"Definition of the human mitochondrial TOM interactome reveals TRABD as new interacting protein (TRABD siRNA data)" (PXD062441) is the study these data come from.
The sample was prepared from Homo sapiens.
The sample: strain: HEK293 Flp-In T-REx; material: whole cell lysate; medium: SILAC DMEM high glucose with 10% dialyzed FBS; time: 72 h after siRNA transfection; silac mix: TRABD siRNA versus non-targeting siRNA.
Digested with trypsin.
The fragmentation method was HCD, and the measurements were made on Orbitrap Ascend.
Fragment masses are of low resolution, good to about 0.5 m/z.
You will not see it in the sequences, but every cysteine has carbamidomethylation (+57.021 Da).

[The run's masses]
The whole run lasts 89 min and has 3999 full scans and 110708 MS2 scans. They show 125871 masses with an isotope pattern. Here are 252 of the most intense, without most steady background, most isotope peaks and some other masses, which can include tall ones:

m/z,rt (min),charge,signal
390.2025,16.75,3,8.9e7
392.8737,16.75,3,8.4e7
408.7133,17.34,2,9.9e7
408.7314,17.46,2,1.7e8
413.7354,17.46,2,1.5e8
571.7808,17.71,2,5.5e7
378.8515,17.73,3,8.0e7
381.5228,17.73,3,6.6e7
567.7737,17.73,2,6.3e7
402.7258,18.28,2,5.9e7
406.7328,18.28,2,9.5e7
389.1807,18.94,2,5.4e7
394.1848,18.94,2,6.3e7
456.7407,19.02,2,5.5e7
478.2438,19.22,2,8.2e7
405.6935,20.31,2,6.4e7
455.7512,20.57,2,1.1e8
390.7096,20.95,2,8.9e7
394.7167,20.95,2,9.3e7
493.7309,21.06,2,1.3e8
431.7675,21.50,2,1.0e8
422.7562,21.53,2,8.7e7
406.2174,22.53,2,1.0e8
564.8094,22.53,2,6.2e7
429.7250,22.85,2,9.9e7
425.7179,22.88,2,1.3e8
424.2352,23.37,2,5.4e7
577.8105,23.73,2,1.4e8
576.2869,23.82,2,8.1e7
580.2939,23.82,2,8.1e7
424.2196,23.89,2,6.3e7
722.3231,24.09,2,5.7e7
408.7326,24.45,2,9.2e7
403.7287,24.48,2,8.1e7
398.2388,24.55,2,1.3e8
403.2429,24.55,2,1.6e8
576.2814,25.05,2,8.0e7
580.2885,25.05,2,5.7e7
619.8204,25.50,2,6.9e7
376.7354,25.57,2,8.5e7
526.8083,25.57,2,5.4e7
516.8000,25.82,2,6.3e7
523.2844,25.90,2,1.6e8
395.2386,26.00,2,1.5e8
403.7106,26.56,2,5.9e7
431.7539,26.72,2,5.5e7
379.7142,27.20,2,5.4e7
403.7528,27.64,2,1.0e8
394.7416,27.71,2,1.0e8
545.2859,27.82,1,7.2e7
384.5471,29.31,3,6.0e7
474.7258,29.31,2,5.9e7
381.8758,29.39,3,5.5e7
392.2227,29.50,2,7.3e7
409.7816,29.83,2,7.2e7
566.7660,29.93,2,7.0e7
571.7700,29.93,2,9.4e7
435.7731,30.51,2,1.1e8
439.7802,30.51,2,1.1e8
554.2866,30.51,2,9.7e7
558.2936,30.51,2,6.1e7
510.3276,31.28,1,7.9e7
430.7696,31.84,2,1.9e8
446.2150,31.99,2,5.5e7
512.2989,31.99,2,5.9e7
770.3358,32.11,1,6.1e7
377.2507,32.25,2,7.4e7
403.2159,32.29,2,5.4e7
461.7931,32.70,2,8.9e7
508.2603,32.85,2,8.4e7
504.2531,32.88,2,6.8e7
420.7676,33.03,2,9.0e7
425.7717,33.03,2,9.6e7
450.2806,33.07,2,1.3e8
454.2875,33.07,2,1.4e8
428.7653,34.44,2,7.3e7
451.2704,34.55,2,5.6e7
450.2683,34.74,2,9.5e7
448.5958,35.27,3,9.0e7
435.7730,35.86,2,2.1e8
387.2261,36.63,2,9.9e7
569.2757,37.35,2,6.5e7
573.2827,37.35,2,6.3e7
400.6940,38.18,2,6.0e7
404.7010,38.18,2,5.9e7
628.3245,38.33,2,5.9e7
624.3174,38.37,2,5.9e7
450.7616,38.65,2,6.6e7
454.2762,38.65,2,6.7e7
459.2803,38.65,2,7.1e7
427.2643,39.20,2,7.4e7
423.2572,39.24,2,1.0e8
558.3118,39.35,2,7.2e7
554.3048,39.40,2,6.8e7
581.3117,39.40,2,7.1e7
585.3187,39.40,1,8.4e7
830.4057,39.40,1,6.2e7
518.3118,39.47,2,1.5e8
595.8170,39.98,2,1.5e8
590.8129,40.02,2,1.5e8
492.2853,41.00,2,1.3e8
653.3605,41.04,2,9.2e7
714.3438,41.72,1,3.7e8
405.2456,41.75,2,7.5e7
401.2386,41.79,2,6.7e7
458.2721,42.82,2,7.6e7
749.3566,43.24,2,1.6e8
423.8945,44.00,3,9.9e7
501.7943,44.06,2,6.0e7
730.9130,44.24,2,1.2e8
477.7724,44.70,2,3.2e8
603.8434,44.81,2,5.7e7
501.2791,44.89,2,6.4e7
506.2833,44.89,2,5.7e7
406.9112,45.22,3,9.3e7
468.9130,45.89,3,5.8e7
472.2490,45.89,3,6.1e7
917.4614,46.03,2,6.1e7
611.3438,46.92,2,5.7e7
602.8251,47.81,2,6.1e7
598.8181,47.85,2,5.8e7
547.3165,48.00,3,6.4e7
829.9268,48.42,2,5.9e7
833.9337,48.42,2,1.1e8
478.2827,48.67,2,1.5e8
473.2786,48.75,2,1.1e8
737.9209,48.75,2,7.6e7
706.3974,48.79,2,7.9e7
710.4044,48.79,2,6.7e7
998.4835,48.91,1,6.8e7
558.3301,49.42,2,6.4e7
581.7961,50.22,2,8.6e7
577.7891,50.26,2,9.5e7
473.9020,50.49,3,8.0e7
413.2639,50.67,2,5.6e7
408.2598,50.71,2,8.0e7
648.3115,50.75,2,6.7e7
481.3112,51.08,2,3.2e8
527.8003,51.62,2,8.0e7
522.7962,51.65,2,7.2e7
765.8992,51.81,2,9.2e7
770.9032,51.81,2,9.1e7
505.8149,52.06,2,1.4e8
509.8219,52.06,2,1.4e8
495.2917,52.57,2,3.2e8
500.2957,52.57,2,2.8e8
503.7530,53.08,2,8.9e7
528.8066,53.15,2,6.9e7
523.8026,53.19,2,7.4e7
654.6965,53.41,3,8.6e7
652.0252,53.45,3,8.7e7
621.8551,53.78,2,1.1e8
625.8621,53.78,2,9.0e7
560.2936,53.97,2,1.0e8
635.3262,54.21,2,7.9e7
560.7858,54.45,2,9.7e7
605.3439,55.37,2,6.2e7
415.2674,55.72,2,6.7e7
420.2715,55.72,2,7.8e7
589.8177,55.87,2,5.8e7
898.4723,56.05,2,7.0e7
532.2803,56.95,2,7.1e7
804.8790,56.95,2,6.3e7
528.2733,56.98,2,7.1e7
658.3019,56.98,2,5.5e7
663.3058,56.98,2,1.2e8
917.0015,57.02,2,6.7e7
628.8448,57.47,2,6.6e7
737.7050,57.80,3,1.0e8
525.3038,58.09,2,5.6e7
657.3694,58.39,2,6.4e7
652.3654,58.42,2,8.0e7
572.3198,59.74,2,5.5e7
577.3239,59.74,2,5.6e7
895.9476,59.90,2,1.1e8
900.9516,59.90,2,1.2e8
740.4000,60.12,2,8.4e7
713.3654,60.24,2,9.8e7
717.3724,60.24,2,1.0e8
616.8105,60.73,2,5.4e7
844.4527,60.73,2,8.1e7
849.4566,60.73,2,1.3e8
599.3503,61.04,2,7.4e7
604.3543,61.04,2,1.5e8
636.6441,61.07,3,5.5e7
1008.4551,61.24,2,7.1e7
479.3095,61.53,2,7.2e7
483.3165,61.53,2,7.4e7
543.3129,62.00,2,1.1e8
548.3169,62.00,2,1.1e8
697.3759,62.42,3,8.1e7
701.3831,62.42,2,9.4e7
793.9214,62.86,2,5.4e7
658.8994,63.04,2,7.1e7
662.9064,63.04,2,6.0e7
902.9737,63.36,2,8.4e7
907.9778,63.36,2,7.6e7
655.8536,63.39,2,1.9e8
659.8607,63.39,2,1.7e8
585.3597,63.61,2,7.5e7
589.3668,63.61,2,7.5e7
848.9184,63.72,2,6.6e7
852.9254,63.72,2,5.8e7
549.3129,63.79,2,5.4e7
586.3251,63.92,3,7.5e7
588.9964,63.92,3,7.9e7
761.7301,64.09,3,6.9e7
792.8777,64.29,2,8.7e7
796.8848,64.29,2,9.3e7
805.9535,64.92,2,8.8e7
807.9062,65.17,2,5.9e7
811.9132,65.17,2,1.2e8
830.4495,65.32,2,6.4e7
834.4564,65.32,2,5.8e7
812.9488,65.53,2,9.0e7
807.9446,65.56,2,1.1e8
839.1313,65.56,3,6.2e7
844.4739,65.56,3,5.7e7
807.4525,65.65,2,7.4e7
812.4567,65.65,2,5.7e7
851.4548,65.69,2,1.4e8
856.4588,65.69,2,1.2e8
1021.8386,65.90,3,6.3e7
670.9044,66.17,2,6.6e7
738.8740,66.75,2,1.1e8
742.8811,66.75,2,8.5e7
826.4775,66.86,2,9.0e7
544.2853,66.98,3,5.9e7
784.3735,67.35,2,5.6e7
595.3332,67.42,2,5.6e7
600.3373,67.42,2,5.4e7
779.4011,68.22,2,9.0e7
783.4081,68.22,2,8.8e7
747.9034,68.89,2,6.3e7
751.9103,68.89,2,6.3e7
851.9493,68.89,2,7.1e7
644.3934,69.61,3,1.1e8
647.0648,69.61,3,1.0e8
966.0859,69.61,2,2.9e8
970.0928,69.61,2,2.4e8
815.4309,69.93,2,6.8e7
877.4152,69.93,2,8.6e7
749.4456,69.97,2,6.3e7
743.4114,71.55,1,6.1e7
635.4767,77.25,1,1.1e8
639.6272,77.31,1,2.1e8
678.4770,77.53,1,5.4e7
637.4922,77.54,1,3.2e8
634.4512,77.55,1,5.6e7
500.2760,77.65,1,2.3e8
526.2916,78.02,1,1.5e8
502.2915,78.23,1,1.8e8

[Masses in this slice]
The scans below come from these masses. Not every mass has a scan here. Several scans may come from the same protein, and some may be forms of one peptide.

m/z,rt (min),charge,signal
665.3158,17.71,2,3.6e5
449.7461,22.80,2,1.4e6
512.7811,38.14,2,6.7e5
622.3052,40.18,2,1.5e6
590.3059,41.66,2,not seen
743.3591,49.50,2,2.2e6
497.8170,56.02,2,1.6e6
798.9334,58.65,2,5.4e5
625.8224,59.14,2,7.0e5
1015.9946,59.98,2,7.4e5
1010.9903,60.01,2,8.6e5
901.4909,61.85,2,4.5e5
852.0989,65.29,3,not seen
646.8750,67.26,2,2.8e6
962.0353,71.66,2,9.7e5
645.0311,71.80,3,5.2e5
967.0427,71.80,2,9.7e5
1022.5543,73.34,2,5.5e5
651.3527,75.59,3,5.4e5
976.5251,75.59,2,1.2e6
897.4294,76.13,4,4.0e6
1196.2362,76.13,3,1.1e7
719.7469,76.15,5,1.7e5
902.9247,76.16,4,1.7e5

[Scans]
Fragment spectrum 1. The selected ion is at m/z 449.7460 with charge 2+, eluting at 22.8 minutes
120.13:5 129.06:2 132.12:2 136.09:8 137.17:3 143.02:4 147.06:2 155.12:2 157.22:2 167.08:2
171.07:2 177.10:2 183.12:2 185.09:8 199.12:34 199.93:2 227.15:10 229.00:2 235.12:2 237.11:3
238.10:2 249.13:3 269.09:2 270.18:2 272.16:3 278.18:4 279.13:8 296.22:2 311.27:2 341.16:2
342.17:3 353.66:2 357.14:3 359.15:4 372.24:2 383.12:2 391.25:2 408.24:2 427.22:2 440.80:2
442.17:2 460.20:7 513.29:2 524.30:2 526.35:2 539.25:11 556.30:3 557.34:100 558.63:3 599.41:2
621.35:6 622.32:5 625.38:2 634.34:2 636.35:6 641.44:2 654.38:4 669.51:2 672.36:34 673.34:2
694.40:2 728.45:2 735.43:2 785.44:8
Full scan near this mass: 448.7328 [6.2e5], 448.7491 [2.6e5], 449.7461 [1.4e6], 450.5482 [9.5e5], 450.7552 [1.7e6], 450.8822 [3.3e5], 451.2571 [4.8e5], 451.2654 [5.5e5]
Marked peaks:
- y1-H2O+, 167.08
- y1+, 185.09
- a2+, 199.12
- b2+, 227.15
- y2+, 272.16
- y5++, 279.13
- y3+, 359.15
- precursor-H2O++, 440.80
- y4-H2O+, 442.17
- y4+, 460.20
- y5-H2O+, 539.25
- y5+, 557.34
- y6-H2O+, 654.38
- y6+, 672.36
- y6+ 13C, 673.34
- y7+, 785.44
Match: LLDPTSSR(+10) (0.99)
Protein: Mannosyl-oligosaccharide glucosidase (MOGS, Q13724)

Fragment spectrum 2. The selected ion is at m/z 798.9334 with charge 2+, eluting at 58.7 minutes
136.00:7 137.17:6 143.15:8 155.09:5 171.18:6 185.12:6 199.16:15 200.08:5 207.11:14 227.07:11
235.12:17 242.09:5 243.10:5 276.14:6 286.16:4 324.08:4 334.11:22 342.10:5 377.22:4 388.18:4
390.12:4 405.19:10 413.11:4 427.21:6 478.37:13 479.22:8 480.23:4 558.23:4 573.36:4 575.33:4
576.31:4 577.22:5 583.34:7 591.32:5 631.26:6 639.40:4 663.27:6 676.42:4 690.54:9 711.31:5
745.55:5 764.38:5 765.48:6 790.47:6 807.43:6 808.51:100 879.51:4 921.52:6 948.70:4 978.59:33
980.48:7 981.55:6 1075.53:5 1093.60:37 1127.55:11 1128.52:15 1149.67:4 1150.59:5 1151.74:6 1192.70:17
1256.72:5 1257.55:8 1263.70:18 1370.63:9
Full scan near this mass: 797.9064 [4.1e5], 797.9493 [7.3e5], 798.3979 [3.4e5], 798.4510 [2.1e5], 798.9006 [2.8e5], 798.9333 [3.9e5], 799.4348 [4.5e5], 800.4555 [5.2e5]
Marked peaks:
- imm(Y), 136.00
- y1+, 185.12
- a2+, 207.11
- b2+, 235.12
- b3+, 334.11
- a4+, 377.22
- b4-NH3+, 388.18
- b4+, 405.19
- y3+, 427.21
- y5+, 583.34
- a6+, 591.32
- b7+, 676.42
- y6+, 711.31
- y7+, 808.51
- y8+, 921.52
- y9+, 978.59
- y10-H2O+, 1075.53
- y10+, 1093.60
- y11+, 1192.70
- y12+, 1263.70
Match: AYVAVDGIPQGVLER(+10) (0.99)
Protein: Beta-galactosidase (GLB1, P16278)

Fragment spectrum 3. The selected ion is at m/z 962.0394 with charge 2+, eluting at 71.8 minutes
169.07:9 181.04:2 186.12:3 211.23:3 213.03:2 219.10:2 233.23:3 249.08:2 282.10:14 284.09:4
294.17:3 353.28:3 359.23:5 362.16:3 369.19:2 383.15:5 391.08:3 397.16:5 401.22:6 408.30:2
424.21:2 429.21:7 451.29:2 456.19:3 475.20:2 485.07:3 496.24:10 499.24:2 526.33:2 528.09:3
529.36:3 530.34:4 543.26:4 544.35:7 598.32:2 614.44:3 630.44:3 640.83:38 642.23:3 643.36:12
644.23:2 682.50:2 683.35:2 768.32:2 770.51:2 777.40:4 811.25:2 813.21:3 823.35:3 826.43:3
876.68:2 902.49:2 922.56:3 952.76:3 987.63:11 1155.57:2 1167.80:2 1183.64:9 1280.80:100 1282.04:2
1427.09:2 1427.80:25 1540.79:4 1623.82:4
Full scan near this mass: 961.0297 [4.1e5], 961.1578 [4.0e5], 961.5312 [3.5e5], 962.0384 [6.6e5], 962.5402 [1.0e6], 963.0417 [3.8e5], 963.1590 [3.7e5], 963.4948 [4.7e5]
Marked peaks:
- a3+, 284.09
- b3-H2O+, 294.17
- y3+, 359.23
- b4+, 383.15
- b5+, 496.24
- y5+, 529.36
- y6+, 630.44
- y12++, 640.83
- b6+, 643.36
- b6+ 13C, 644.23
- y7+, 777.40
- y9+, 987.63
- y11+, 1183.64
- y12+, 1280.80
- y13+, 1427.80
- y14+, 1540.79
Match: VDPALFPPVPLFTAVPSR (0.99)
Protein: Mannosyl-oligosaccharide glucosidase (MOGS, Q13724)

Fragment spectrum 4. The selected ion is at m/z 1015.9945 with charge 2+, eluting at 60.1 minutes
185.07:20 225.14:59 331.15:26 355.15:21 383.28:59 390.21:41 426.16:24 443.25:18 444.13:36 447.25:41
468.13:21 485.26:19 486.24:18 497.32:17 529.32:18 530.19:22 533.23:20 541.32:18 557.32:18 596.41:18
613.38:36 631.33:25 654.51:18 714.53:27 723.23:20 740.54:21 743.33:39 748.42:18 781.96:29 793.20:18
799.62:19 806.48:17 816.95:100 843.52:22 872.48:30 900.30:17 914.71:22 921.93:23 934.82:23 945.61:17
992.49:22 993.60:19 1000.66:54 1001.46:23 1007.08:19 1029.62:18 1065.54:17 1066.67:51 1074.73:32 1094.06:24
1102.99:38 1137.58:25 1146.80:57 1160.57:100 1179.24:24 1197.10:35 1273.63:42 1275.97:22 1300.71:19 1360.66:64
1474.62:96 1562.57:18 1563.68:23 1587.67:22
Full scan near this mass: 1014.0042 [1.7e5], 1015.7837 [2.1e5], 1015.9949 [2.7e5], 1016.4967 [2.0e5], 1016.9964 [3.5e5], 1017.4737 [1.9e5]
Marked peaks:
- y1+, 185.07
- y3+, 355.15
- b5-H2O+, 426.16
- b5+, 444.13
- y4+, 468.13
- a6+, 529.32
- b6+, 557.32
- b7-NH3+, 654.51
- b8-H2O+, 740.54
- y7+, 743.33
- y8+, 872.48
- y9+, 1000.66
- precursor-H2O++, 1007.08
- y10+, 1160.57
- y11+, 1273.63
- y12+, 1360.66
- y13+, 1474.62
- b15+, 1563.68
- y14+, 1587.67
Match: ISGADINSICQESGMLAVR(+10) (0.99)
Protein: 26S proteasome regulatory subunit 6B (PSMC4, P43686)

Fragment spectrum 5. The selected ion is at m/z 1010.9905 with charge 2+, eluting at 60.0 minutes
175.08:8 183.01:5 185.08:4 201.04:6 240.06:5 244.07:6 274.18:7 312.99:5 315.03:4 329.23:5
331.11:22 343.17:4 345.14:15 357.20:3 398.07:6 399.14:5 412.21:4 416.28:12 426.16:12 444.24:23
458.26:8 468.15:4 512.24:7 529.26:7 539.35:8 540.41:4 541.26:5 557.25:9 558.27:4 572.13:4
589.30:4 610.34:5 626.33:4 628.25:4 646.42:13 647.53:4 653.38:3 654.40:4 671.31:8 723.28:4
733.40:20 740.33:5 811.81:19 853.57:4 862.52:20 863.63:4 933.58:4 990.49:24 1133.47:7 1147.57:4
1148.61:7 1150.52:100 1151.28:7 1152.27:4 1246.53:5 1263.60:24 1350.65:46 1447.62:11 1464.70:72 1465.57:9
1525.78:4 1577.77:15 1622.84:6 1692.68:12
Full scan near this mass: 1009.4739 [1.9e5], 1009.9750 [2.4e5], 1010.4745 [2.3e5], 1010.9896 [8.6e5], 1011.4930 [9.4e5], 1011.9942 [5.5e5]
Against scan 4, the neutral mass is about 10.01 Da lighter. Shared peaks include that scan's b5+ and b6+. Moved by the same mass: that scan's y1+ to 175.08, y3+ to 345.14, y4+ to 458.26, y7+ to 733.40, y8+ to 862.52.
Marked peaks:
- y1+, 175.08
- b2-H2O+, 183.01
- b2+, 201.04
- b3-H2O+, 240.06
- y2+, 274.18
- b4+, 329.23
- y3+, 345.14
- a5+, 416.28
- b5-H2O+, 426.16
- b5+, 444.24
- y4+, 458.26
- a6+, 529.26
- b6-H2O+, 539.35
- b6+, 557.25
- y5+, 589.30
- y6-H2O+, 628.25
- y6+, 646.42
- y6+ 13C, 647.53
- b7-H2O+, 653.38
- b7-NH3+, 654.40
- b7+, 671.31
- y7+, 733.40
- b8-H2O+, 740.33
- b9-H2O+, 853.57
- y8+, 862.52
- y8+ 13C, 863.63
- y9+, 990.49
- y10-NH3+, 1133.47
- y10+, 1150.52
- y11-NH3+, 1246.53
- y11+, 1263.60
- y12+, 1350.65
- y13-NH3+, 1447.62
- y13+, 1464.70
- y13+ 13C, 1465.57
- y14+, 1577.77
- y15+, 1692.68
Match: ISGADINSICQESGMLAVR (0.99)
Protein: 26S proteasome regulatory subunit 6B (PSMC4, P43686)

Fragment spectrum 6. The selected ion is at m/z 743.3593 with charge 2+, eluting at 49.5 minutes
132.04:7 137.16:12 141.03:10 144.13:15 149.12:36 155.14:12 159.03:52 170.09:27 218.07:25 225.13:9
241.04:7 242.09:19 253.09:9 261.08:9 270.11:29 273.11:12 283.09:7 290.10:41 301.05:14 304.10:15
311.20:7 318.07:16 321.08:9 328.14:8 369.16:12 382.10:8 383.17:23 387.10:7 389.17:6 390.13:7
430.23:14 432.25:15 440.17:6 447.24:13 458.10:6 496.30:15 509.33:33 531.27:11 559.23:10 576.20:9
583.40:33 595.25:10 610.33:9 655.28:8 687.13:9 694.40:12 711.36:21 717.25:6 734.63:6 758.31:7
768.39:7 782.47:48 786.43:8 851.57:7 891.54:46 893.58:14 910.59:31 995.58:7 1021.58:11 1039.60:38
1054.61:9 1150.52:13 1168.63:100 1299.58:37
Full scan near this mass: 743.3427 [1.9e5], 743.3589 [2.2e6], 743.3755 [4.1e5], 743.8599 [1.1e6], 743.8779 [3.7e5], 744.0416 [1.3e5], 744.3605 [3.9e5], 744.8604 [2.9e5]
Marked peaks:
- y1-H2O+, 137.16
- y1+, 155.14
- y2-NH3+, 253.09
- y2+, 270.11
- a2+, 290.10
- b2-NH3+, 301.05
- b2+, 318.07
- y3+, 383.17
- b3+, 447.24
- y4+, 496.30
- b4+, 576.20
- y5+, 583.40
- b5-NH3+, 687.13
- y6-NH3+, 694.40
- y6+, 711.36
- b6-NH3+, 758.31
- y7+, 782.47
- y8+, 910.59
- y9-H2O+, 1021.58
- y9+, 1039.60
- y10-H2O+, 1150.52
- y10+, 1168.63
- y11+, 1299.58
Match: WMEEQAQSLIDK(+8) (0.99)
Protein: U1 small nuclear ribonucleoprotein C (SNRPC, P09234)

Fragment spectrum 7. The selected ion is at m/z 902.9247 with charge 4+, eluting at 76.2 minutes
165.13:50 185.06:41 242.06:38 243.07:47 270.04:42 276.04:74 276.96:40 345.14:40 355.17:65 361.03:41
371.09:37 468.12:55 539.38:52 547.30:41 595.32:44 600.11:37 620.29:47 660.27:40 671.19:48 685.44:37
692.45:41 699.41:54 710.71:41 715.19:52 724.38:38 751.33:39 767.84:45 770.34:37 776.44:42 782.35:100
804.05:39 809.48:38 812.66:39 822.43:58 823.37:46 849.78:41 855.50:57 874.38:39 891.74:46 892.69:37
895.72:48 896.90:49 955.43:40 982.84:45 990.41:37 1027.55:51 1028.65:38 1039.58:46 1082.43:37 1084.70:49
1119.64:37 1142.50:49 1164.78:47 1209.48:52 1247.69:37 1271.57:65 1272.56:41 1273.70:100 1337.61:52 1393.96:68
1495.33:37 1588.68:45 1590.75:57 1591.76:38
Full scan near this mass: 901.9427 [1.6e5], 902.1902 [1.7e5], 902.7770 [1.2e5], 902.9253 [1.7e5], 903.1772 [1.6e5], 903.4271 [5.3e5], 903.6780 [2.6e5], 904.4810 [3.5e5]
Marked peaks: none made
Match: unidentified

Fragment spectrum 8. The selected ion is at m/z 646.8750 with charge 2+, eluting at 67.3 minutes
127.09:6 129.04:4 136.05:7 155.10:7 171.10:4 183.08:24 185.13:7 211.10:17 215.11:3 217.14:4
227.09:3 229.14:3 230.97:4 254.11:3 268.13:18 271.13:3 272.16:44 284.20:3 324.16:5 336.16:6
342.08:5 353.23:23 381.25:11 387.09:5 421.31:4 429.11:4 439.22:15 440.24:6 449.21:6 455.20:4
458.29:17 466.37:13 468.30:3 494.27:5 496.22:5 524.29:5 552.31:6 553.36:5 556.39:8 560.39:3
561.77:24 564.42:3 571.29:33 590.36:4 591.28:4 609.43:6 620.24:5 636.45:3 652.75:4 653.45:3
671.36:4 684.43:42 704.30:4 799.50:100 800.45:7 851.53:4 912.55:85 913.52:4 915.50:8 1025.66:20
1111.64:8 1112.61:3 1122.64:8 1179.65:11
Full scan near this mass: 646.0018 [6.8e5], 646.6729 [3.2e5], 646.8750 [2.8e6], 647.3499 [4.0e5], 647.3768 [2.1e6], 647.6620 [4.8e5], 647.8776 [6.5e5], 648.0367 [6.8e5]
Marked peaks:
- b2+, 171.10
- y1+, 185.13
- y2-H2O+, 254.11
- b3+, 268.13
- y2+, 272.16
- a4+, 353.23
- b4+, 381.25
- y3+, 387.09
- y4+, 458.29
- a5+, 466.37
- b5+, 494.27
- y10++, 561.77
- y5+, 571.29
- y11++, 590.36
- b6+, 609.43
- y6+, 684.43
- y7+, 799.50
- y7+ 13C, 800.45
- y8+, 912.55
- y8+ 13C, 913.52
- y9+, 1025.66
- y10+, 1122.64
- y11+, 1179.65
Match: LGPLLDILADSR(+10) (0.99)
Protein: Mannosyl-oligosaccharide glucosidase (MOGS, Q13724)

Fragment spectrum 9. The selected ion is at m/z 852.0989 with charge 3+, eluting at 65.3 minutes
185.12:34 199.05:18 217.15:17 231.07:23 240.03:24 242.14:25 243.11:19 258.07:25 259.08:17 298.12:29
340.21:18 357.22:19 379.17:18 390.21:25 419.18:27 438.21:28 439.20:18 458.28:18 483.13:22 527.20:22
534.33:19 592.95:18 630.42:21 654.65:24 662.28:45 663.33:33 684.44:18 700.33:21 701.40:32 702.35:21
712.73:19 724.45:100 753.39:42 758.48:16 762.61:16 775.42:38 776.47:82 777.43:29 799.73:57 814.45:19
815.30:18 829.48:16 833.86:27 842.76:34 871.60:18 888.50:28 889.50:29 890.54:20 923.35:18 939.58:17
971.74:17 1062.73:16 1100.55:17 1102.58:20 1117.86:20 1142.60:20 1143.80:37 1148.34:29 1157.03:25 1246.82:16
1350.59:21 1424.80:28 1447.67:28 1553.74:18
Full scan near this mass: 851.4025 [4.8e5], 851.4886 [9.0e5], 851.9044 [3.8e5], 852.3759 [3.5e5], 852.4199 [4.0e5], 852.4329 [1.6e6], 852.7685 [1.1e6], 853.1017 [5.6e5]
Marked peaks:
- b2+, 242.14
- y4+, 527.20
- b6-NH3+, 724.45
- y6-H2O+, 758.48
- y6+, 776.47
- b13-H2O++, 799.73
- y19+++, 814.45
- y13++, 833.86
- b7+, 888.50
- y7+, 939.58
- a9+, 1102.58
- y18++, 1157.03
- y11+, 1424.80
- y12+, 1553.74
Match: LQQELEFLEVQEEYIK(+8)DEQK(+8) (0.99)
Protein: 26S proteasome regulatory subunit 6B (PSMC4, P43686)

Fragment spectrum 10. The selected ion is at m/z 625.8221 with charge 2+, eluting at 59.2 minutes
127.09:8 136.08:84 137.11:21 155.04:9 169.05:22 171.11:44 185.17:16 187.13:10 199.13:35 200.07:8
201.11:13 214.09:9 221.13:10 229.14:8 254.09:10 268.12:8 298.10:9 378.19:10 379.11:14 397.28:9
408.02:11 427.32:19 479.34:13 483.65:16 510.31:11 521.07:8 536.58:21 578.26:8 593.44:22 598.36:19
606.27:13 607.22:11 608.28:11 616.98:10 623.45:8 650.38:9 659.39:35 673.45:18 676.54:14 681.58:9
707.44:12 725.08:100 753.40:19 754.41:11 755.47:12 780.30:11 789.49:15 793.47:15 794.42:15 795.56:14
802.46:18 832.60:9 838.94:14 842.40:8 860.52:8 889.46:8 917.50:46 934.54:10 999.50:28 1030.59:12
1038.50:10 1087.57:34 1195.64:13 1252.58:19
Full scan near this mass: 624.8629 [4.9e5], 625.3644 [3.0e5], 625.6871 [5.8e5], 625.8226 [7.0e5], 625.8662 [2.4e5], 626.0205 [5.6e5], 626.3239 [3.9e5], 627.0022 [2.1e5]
Marked peaks:
- y1+, 155.04
- b2+, 221.13
- y2+, 268.12
- y3+, 397.28
- y4+, 510.31
- b5+, 578.26
- precursor-H2O++, 616.98
- y5+, 673.45
- y6+, 802.46
- y7+, 917.50
- y8+, 1030.59
- y9+, 1087.57
Match: YGIDEYLELK(+8) (0.99)
Protein: Succinate-semialdehyde dehydrogenase, mitochondrial (ALDH5A1, P51649)

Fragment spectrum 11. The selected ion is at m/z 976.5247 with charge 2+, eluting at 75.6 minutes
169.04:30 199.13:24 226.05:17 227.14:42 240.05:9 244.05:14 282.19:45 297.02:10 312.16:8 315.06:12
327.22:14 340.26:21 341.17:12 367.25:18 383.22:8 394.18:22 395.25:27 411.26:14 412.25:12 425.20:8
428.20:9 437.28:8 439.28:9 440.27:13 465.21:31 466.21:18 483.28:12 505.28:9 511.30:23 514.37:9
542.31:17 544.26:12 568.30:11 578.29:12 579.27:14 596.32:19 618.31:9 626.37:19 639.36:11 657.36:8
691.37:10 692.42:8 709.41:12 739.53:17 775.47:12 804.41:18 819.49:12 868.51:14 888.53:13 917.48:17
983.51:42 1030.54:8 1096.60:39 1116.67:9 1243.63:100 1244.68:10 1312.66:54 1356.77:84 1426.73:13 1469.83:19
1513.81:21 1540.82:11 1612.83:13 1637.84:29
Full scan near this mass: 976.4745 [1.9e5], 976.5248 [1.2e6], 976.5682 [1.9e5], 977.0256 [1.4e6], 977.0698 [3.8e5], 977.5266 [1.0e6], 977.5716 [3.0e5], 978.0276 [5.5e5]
Marked peaks:
- b2-H2O+, 226.05
- b2-NH3+, 227.14
- b2+, 244.05
- b3-H2O+, 297.02
- b3+, 315.06
- y3+, 327.22
- b4-H2O+, 394.18
- b4-NH3+, 395.25
- y4+, 440.27
- b5-H2O+, 465.21
- b5+, 483.28
- y5+, 511.30
- a6+, 568.30
- b6-H2O+, 578.29
- b6-NH3+, 579.27
- b6+, 596.32
- y6+, 626.37
- b7-H2O+, 691.37
- b7+, 709.41
- y7+, 739.53
- y15++, 819.49
- y8+, 868.51
- y9+, 983.51
- y10+, 1096.60
- y11+, 1243.63
- y11+ 13C, 1244.68
- y12+, 1356.77
- y13+, 1469.83
- y14+, 1540.82
- y15+, 1637.84
Match: ENAPAIIFIDEIDAIATK(+8) (0.99)
Protein: 26S proteasome regulatory subunit 6B (PSMC4, P43686)

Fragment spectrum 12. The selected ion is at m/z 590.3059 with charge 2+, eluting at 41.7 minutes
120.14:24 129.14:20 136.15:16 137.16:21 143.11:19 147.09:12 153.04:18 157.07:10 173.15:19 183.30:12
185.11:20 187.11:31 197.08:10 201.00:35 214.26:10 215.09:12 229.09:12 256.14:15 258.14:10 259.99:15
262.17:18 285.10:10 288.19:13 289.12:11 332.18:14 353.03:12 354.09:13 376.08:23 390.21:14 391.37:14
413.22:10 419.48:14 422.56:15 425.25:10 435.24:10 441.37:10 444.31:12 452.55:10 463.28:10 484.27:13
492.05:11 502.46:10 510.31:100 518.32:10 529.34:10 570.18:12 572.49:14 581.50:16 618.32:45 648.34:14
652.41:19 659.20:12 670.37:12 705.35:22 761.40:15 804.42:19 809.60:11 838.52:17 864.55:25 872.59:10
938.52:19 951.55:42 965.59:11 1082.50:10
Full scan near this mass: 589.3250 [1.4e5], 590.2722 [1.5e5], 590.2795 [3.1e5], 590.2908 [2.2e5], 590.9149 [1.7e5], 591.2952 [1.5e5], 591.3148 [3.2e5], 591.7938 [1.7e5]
Marked peaks:
- y1+, 185.11
- a2+, 214.26
- b3-NH3+, 354.09
- y3+, 413.22
- b4-NH3+, 425.25
- y4+, 510.31
- precursor-H2O++, 581.50
- b6-H2O+, 652.41
- b6+, 670.37
- y7+, 809.60
- b8+, 864.55
- y8+, 938.52
Match: QIEALDPPMR(+10) (0.99)
Protein: TRAF-type zinc finger domain-containing protein 1 (TRAFD1, O14545)

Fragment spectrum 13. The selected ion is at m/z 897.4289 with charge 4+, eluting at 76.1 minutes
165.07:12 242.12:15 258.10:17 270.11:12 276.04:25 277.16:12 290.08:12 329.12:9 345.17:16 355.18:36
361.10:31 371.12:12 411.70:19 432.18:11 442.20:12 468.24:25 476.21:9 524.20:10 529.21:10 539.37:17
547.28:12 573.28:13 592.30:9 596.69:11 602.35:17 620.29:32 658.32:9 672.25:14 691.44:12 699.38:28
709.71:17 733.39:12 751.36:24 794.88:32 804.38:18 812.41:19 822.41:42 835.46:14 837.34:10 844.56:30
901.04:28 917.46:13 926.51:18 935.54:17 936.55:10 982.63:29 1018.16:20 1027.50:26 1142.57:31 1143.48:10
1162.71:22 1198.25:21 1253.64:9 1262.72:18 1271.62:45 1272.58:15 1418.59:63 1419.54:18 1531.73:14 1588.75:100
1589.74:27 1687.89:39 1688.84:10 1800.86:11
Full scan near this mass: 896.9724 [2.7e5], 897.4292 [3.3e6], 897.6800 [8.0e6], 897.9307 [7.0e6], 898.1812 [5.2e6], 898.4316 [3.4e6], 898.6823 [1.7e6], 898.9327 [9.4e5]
Marked peaks:
- b2-H2O+, 258.10
- y5++, 270.11
- b2+, 276.04
- b3-H2O+, 345.17
- y3+, 355.18
- b8++, 411.70
- b4-H2O+, 432.18
- y4+, 468.24
- y5+, 539.37
- a6+, 592.30
- b6-H2O+, 602.35
- b6+, 620.29
- y6+, 699.38
- b7-H2O+, 733.39
- b7+, 751.36
- y14++, 794.88
- b8-H2O+, 804.38
- y7+, 812.41
- b8+, 822.41
- y15++, 844.56
- y16++, 901.04
- b9-H2O+, 917.46
- y8+, 926.51
- b9+, 935.54
- b9+ 13C, 936.55
- y17++, 982.63
- y18++, 1018.16
- y9+, 1027.50
- y10+, 1142.57
- y10+ 13C, 1143.48
- y20++, 1162.71
- y21++, 1198.25
- y22-H2O++ or y11-H2O+, 1253.64
- y22++, 1262.72
- y11+, 1271.62
- y11+ 13C, 1272.58
- y12+ or y25++, 1418.59
- y13+, 1531.73
- y14+, 1588.75
- y14+ 13C, 1589.74
- y15+, 1687.89
- y15+ 13C, 1688.84
- y16+, 1800.86
Match: FQSSAVMALQEACEAYLVGLFEDTNLCAIHAK (0.99)
Protein: Histone H3.1 (H3C1, P68431)

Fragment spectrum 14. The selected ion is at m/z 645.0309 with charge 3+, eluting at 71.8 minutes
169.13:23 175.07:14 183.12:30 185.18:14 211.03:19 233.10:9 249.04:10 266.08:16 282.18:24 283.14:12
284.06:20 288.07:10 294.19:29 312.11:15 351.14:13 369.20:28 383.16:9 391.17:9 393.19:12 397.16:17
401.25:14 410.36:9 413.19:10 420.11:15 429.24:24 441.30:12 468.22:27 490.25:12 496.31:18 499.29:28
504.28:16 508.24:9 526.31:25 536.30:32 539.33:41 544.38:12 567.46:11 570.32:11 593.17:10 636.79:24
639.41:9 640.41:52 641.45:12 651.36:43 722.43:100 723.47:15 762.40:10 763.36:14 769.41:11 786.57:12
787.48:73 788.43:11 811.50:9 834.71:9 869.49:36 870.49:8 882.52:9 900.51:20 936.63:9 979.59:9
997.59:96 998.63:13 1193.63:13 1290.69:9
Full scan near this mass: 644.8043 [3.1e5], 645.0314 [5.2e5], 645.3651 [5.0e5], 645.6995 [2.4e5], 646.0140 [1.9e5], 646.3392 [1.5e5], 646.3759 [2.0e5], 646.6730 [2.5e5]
Relative to scan 3, this peptide measures about 10.01 Da heavier. Shared peaks include scan 3's b4+ and b5+. Shifted by that mass: scan 3's y3+ to 369.20, y5+ to 539.33, y6+ to 640.41, y7+ to 787.48, y9+ to 997.59.
Marked peaks:
- y1+, 185.18
- b3-H2O+, 294.19
- b3+, 312.11
- y3+, 369.20
- b4+, 383.16
- y4+, 468.22
- b5+, 496.31
- y9++, 499.29
- y5+, 539.33
- y6+, 640.41
- y6+ 13C, 641.45
- b7-H2O+, 722.43
- b7-H2O+ 13C, 723.47
- y7-H2O+, 769.41
- y7+, 787.48
- y7+ 13C, 788.43
- y15++, 811.50
- y8-H2O+, 882.52
- y8+, 900.51
- b9+, 936.63
- y9-H2O+, 979.59
- y9+, 997.59
- y9+ 13C, 998.63
- y11+, 1193.63
- y12+, 1290.69
Match: VDPALFPPVPLFTAVPSR(+10) (0.99)
Protein: Mannosyl-oligosaccharide glucosidase (MOGS, Q13724)

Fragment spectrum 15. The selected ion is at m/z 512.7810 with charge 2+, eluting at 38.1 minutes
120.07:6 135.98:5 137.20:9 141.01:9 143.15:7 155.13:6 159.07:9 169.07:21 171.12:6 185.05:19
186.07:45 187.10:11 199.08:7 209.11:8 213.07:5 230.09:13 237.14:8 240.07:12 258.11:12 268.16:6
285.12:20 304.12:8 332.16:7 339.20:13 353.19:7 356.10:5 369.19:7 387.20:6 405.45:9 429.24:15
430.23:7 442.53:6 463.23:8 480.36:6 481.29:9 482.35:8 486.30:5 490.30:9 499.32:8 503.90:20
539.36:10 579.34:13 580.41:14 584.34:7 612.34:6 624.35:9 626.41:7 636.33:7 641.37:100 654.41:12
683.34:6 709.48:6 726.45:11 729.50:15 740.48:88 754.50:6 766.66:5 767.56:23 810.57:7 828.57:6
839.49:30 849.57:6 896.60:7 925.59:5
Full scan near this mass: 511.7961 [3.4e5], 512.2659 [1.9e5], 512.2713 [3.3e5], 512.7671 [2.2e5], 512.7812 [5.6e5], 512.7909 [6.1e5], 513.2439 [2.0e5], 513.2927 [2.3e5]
Marked peaks:
- imm(W), 159.07
- b2-NH3+, 169.07
- y1+, 185.05
- b2+, 186.07
- b3-NH3+, 268.16
- b3+, 285.12
- y2-H2O+, 353.19
- precursor-H2O++, 503.90
- y4+, 584.34
- y5-NH3+, 624.35
- a7+, 626.41
- b7-H2O+, 636.33
- y5+, 641.37
- b7+, 654.41
- y6+, 740.48
- y7+, 839.49
Match: ANVVGNVWR(+10) (0.99)
Protein: Mannosyl-oligosaccharide glucosidase (MOGS, Q13724)

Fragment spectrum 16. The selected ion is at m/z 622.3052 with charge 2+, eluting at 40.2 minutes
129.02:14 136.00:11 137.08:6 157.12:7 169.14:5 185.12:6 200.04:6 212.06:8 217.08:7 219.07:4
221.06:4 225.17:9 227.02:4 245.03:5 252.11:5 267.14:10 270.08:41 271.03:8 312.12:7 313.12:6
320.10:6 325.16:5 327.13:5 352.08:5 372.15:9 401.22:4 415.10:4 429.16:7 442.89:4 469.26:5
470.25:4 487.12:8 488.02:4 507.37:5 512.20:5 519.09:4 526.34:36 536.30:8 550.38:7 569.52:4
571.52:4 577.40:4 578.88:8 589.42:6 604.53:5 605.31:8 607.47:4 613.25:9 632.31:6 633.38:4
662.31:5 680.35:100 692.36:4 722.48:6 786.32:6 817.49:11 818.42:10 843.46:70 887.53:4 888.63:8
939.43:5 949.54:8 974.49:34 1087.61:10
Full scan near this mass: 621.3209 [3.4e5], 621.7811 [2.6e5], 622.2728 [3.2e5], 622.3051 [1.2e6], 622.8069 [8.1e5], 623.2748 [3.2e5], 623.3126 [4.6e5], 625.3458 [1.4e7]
Marked peaks:
- a2+, 129.02
- imm(Y), 136.00
- b2+, 157.12
- y2+, 212.06
- b3-H2O+, 252.11
- b3+, 270.08
- y3+, 372.15
- b4+, 401.22
- y4+, 429.16
- y5+, 526.34
- a5+, 536.30
- y6-H2O+, 605.31
- precursor-H2O++, 613.25
- y7+, 680.35
- y8+, 843.46
- y9+, 974.49
- y10+, 1087.61
Match: GVLMYGPPGCGK(+8) (0.99)
Protein: 26S proteasome regulatory subunit 6B (PSMC4, P43686)

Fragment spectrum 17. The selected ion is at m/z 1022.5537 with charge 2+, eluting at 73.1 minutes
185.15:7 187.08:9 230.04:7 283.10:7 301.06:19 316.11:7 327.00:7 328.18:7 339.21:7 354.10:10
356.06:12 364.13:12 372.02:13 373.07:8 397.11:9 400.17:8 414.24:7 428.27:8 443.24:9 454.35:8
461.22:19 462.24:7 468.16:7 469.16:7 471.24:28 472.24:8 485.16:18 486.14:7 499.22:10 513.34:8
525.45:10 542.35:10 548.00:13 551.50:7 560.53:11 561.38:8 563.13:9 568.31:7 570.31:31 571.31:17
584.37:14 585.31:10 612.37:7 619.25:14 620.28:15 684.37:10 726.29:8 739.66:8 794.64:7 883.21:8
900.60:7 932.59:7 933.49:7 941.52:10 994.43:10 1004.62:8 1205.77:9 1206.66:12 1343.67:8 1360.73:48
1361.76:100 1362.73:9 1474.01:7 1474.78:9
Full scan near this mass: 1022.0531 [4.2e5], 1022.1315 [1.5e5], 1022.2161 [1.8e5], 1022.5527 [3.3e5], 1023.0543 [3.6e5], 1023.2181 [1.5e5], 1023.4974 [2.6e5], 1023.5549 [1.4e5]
Marked peaks: none made
Match: unidentified

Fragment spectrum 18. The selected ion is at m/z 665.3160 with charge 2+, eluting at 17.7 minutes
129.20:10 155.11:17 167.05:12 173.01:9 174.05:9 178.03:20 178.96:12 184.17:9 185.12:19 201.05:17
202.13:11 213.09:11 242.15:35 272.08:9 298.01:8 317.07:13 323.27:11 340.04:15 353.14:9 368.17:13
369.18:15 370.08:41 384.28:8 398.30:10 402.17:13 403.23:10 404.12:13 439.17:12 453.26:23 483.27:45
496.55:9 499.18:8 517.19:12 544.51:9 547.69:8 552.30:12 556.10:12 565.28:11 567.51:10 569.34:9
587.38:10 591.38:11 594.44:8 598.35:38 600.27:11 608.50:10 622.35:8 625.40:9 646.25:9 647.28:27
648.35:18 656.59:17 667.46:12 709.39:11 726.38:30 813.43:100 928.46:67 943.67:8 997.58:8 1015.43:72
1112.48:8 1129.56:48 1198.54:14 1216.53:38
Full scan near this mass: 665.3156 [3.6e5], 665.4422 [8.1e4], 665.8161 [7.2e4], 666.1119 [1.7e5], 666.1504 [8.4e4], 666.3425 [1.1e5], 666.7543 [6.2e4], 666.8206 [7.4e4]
Marked peaks:
- y1-H2O+, 167.05
- y1+, 185.12
- b2+, 201.05
- y2+, 242.15
- b3-NH3+, 298.01
- y3-NH3+, 353.14
- y3+, 370.08
- b4+, 402.17
- y4+, 483.27
- b5-H2O+, 499.18
- b5+, 517.19
- y10++, 565.28
- y5+, 598.35
- precursor-H2O++, 656.59
- y6-NH3+, 709.39
- y6+, 726.38
- y7+, 813.43
- y8+, 928.46
- y9-H2O+, 997.58
- y9+, 1015.43
- y10-NH3+, 1112.48
- y10+, 1129.56
- y11-H2O+, 1198.54
- y11+, 1216.53
Match: LSNSDSQDIQGR(+10) (0.99)
Protein: TRAF-type zinc finger domain-containing protein 1 (TRAFD1, O14545)

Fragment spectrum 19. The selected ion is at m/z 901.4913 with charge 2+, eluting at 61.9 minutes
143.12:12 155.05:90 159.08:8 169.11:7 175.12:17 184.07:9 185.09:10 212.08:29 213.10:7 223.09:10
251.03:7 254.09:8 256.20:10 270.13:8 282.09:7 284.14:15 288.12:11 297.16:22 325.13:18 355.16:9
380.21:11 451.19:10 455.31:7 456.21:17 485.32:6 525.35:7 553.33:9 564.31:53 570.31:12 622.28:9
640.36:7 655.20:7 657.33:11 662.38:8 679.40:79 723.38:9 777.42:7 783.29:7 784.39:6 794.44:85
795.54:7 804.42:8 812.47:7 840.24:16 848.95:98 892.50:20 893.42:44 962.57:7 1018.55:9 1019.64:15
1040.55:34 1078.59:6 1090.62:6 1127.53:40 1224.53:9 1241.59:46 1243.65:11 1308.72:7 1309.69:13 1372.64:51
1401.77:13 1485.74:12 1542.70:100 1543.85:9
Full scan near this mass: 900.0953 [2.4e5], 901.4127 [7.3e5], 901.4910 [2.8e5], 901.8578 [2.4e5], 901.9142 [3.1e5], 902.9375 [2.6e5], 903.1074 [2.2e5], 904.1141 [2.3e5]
Marked peaks:
- y1+, 155.05
- b2+, 159.08
- b3-H2O+, 270.13
- y2+, 284.14
- b3+, 288.12
- y4+, 525.35
- b8+, 783.29
- a9+, 812.47
- b9+, 840.24
- y16-H2O++, 848.95
- precursor-H2O++, 892.50
- precursor-NH3++, 893.42
- y8+, 962.57
- y9+, 1019.64
- b14-H2O+, 1372.64
- y13+, 1401.77
Match: SAELPDAVGPIVQLQEK(+8) (0.99)
Protein: KH domain-containing RNA-binding protein QKI (QKI, Q96PU8)

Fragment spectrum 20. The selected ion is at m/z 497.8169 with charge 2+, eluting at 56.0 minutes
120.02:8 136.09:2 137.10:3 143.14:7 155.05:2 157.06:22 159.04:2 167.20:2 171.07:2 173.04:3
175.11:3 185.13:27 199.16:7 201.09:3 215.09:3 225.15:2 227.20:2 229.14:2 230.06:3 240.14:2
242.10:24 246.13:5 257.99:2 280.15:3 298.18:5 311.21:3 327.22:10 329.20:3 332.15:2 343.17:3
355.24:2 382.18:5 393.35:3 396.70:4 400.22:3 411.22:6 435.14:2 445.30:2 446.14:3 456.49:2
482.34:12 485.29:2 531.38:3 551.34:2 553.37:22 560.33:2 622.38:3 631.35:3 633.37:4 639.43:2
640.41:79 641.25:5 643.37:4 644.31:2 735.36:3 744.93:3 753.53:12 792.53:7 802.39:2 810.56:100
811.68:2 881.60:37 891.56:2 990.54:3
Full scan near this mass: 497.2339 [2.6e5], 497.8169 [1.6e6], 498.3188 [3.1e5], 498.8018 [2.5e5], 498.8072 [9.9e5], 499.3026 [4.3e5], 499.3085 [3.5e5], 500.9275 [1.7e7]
Marked peaks:
- a2+, 157.06
- y1+ or b2+, 185.13
- b3+, 242.10
- y2+, 298.18
- a4+, 327.22
- b4+, 355.24
- y3-H2O+, 393.35
- y3+, 411.22
- y4+, 482.34
- a6+, 485.29
- y5+, 553.37
- y6-H2O+, 622.38
- y6+, 640.41
- y6+ 13C, 641.25
- y7+, 753.53
- y8+, 810.56
- y8+ 13C, 811.68
- y9+, 881.60
Match: LAGLSAALLR(+10) (0.99)
Protein: Succinate-semialdehyde dehydrogenase, mitochondrial (ALDH5A1, P51649)

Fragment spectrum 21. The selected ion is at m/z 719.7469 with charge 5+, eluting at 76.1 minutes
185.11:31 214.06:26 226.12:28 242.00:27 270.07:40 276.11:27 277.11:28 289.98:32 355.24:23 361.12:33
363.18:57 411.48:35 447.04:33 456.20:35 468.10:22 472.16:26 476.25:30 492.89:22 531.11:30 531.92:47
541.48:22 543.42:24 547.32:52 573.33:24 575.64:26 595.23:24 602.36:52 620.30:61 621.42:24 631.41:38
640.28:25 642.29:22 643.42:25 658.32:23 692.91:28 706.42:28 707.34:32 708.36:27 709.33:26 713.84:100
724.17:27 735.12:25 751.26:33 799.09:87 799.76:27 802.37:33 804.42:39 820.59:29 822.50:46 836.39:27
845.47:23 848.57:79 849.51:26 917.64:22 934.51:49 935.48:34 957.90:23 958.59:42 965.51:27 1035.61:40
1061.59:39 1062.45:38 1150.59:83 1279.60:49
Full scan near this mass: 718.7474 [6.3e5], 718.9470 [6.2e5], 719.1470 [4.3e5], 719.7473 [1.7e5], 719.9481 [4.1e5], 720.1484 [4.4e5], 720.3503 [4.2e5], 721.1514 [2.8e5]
Against scan 13, the neutral mass is about 8.01 Da heavier. The peaks in common include that scan's b2+, b6+, b7+ and b8+. Shifted by that mass: that scan's y4+ to 476.25, y5+ to 547.32, y6+ to 707.34, y7+ to 820.59, y8+ to 934.51.
Marked peaks:
- y2+, 226.12
- b2+, 276.11
- y3+ or b3+, 363.18
- y4+, 476.25
- y5+, 547.32
- b6+, 620.30
- b6+ 13C, 621.42
- y11++, 640.28
- y17+++, 658.32
- y6+, 707.34
- y12++, 713.84
- b7+, 751.26
- y14++, 799.09
- b8-H2O+, 804.42
- y7+, 820.59
- b8+, 822.50
- y15++, 848.57
- y8+, 934.51
- y9+, 1035.61
- y10+, 1150.59
- y11+, 1279.60
Match: FQSSAVMALQEACEAYLVGLFEDTNLCAIHAK(+8) (0.99)
Protein: Histone H3.1 (H3C1, P68431)

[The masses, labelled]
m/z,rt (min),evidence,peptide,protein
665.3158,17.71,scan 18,LSNSDSQDIQGR(+10),TRAFD1
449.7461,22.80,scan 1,LLDPTSSR(+10),MOGS
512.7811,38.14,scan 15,ANVVGNVWR(+10),MOGS
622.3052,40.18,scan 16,GVLMYGPPGCGK(+8),PSMC4
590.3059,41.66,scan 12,QIEALDPPMR(+10),TRAFD1
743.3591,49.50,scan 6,WMEEQAQSLIDK(+8),SNRPC
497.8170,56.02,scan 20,LAGLSAALLR(+10),ALDH5A1
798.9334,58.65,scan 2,AYVAVDGIPQGVLER(+10),GLB1
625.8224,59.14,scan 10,YGIDEYLELK(+8),ALDH5A1
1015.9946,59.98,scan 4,ISGADINSICQESGMLAVR(+10),PSMC4
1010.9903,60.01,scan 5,ISGADINSICQESGMLAVR,PSMC4
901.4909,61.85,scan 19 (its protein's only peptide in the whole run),SAELPDAVGPIVQLQEK(+8),QKI (rests on one peptide)
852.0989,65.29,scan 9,LQQELEFLEVQEEYIK(+8)DEQK(+8),PSMC4
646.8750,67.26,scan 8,LGPLLDILADSR(+10),MOGS
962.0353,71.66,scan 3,VDPALFPPVPLFTAVPSR,MOGS
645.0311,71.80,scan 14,VDPALFPPVPLFTAVPSR(+10),MOGS
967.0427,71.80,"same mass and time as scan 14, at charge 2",VDPALFPPVPLFTAVPSR(+10),MOGS
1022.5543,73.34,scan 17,no label,-
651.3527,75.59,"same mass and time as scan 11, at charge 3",ENAPAIIFIDEIDAIATK(+8),PSMC4
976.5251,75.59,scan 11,ENAPAIIFIDEIDAIATK(+8),PSMC4
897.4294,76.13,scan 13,FQSSAVMALQEACEAYLVGLFEDTNLCAIHAK,H3C1
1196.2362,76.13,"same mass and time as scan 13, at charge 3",FQSSAVMALQEACEAYLVGLFEDTNLCAIHAK,H3C1
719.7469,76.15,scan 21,FQSSAVMALQEACEAYLVGLFEDTNLCAIHAK(+8),H3C1
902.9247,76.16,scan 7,no label,-

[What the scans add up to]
- Scans 1, 3, 8, 14 and 15: 4 peptides of Mannosyl-oligosaccharide glucosidase (MOGS, Q13724). These scans cover residues 424-441, 701-720 and 789-797 of its 837 residues.
- Scans 4, 5, 9, 11 and 16: 4 peptides of 26S proteasome regulatory subunit 6B (PSMC4, P43686). These scans cover residues 47-66, 201-212, 256-273 and 370-388 of its 418 residues.
- Scans 10 and 20: 2 peptides of Succinate-semialdehyde dehydrogenase, mitochondrial (ALDH5A1, P51649). These scans cover residues 51-60 and 519-528 of its 535 residues.
- Scans 12 and 18: 2 peptides of TRAF-type zinc finger domain-containing protein 1 (TRAFD1, O14545). These scans cover residues 171-180 and 486-497 of its 582 residues.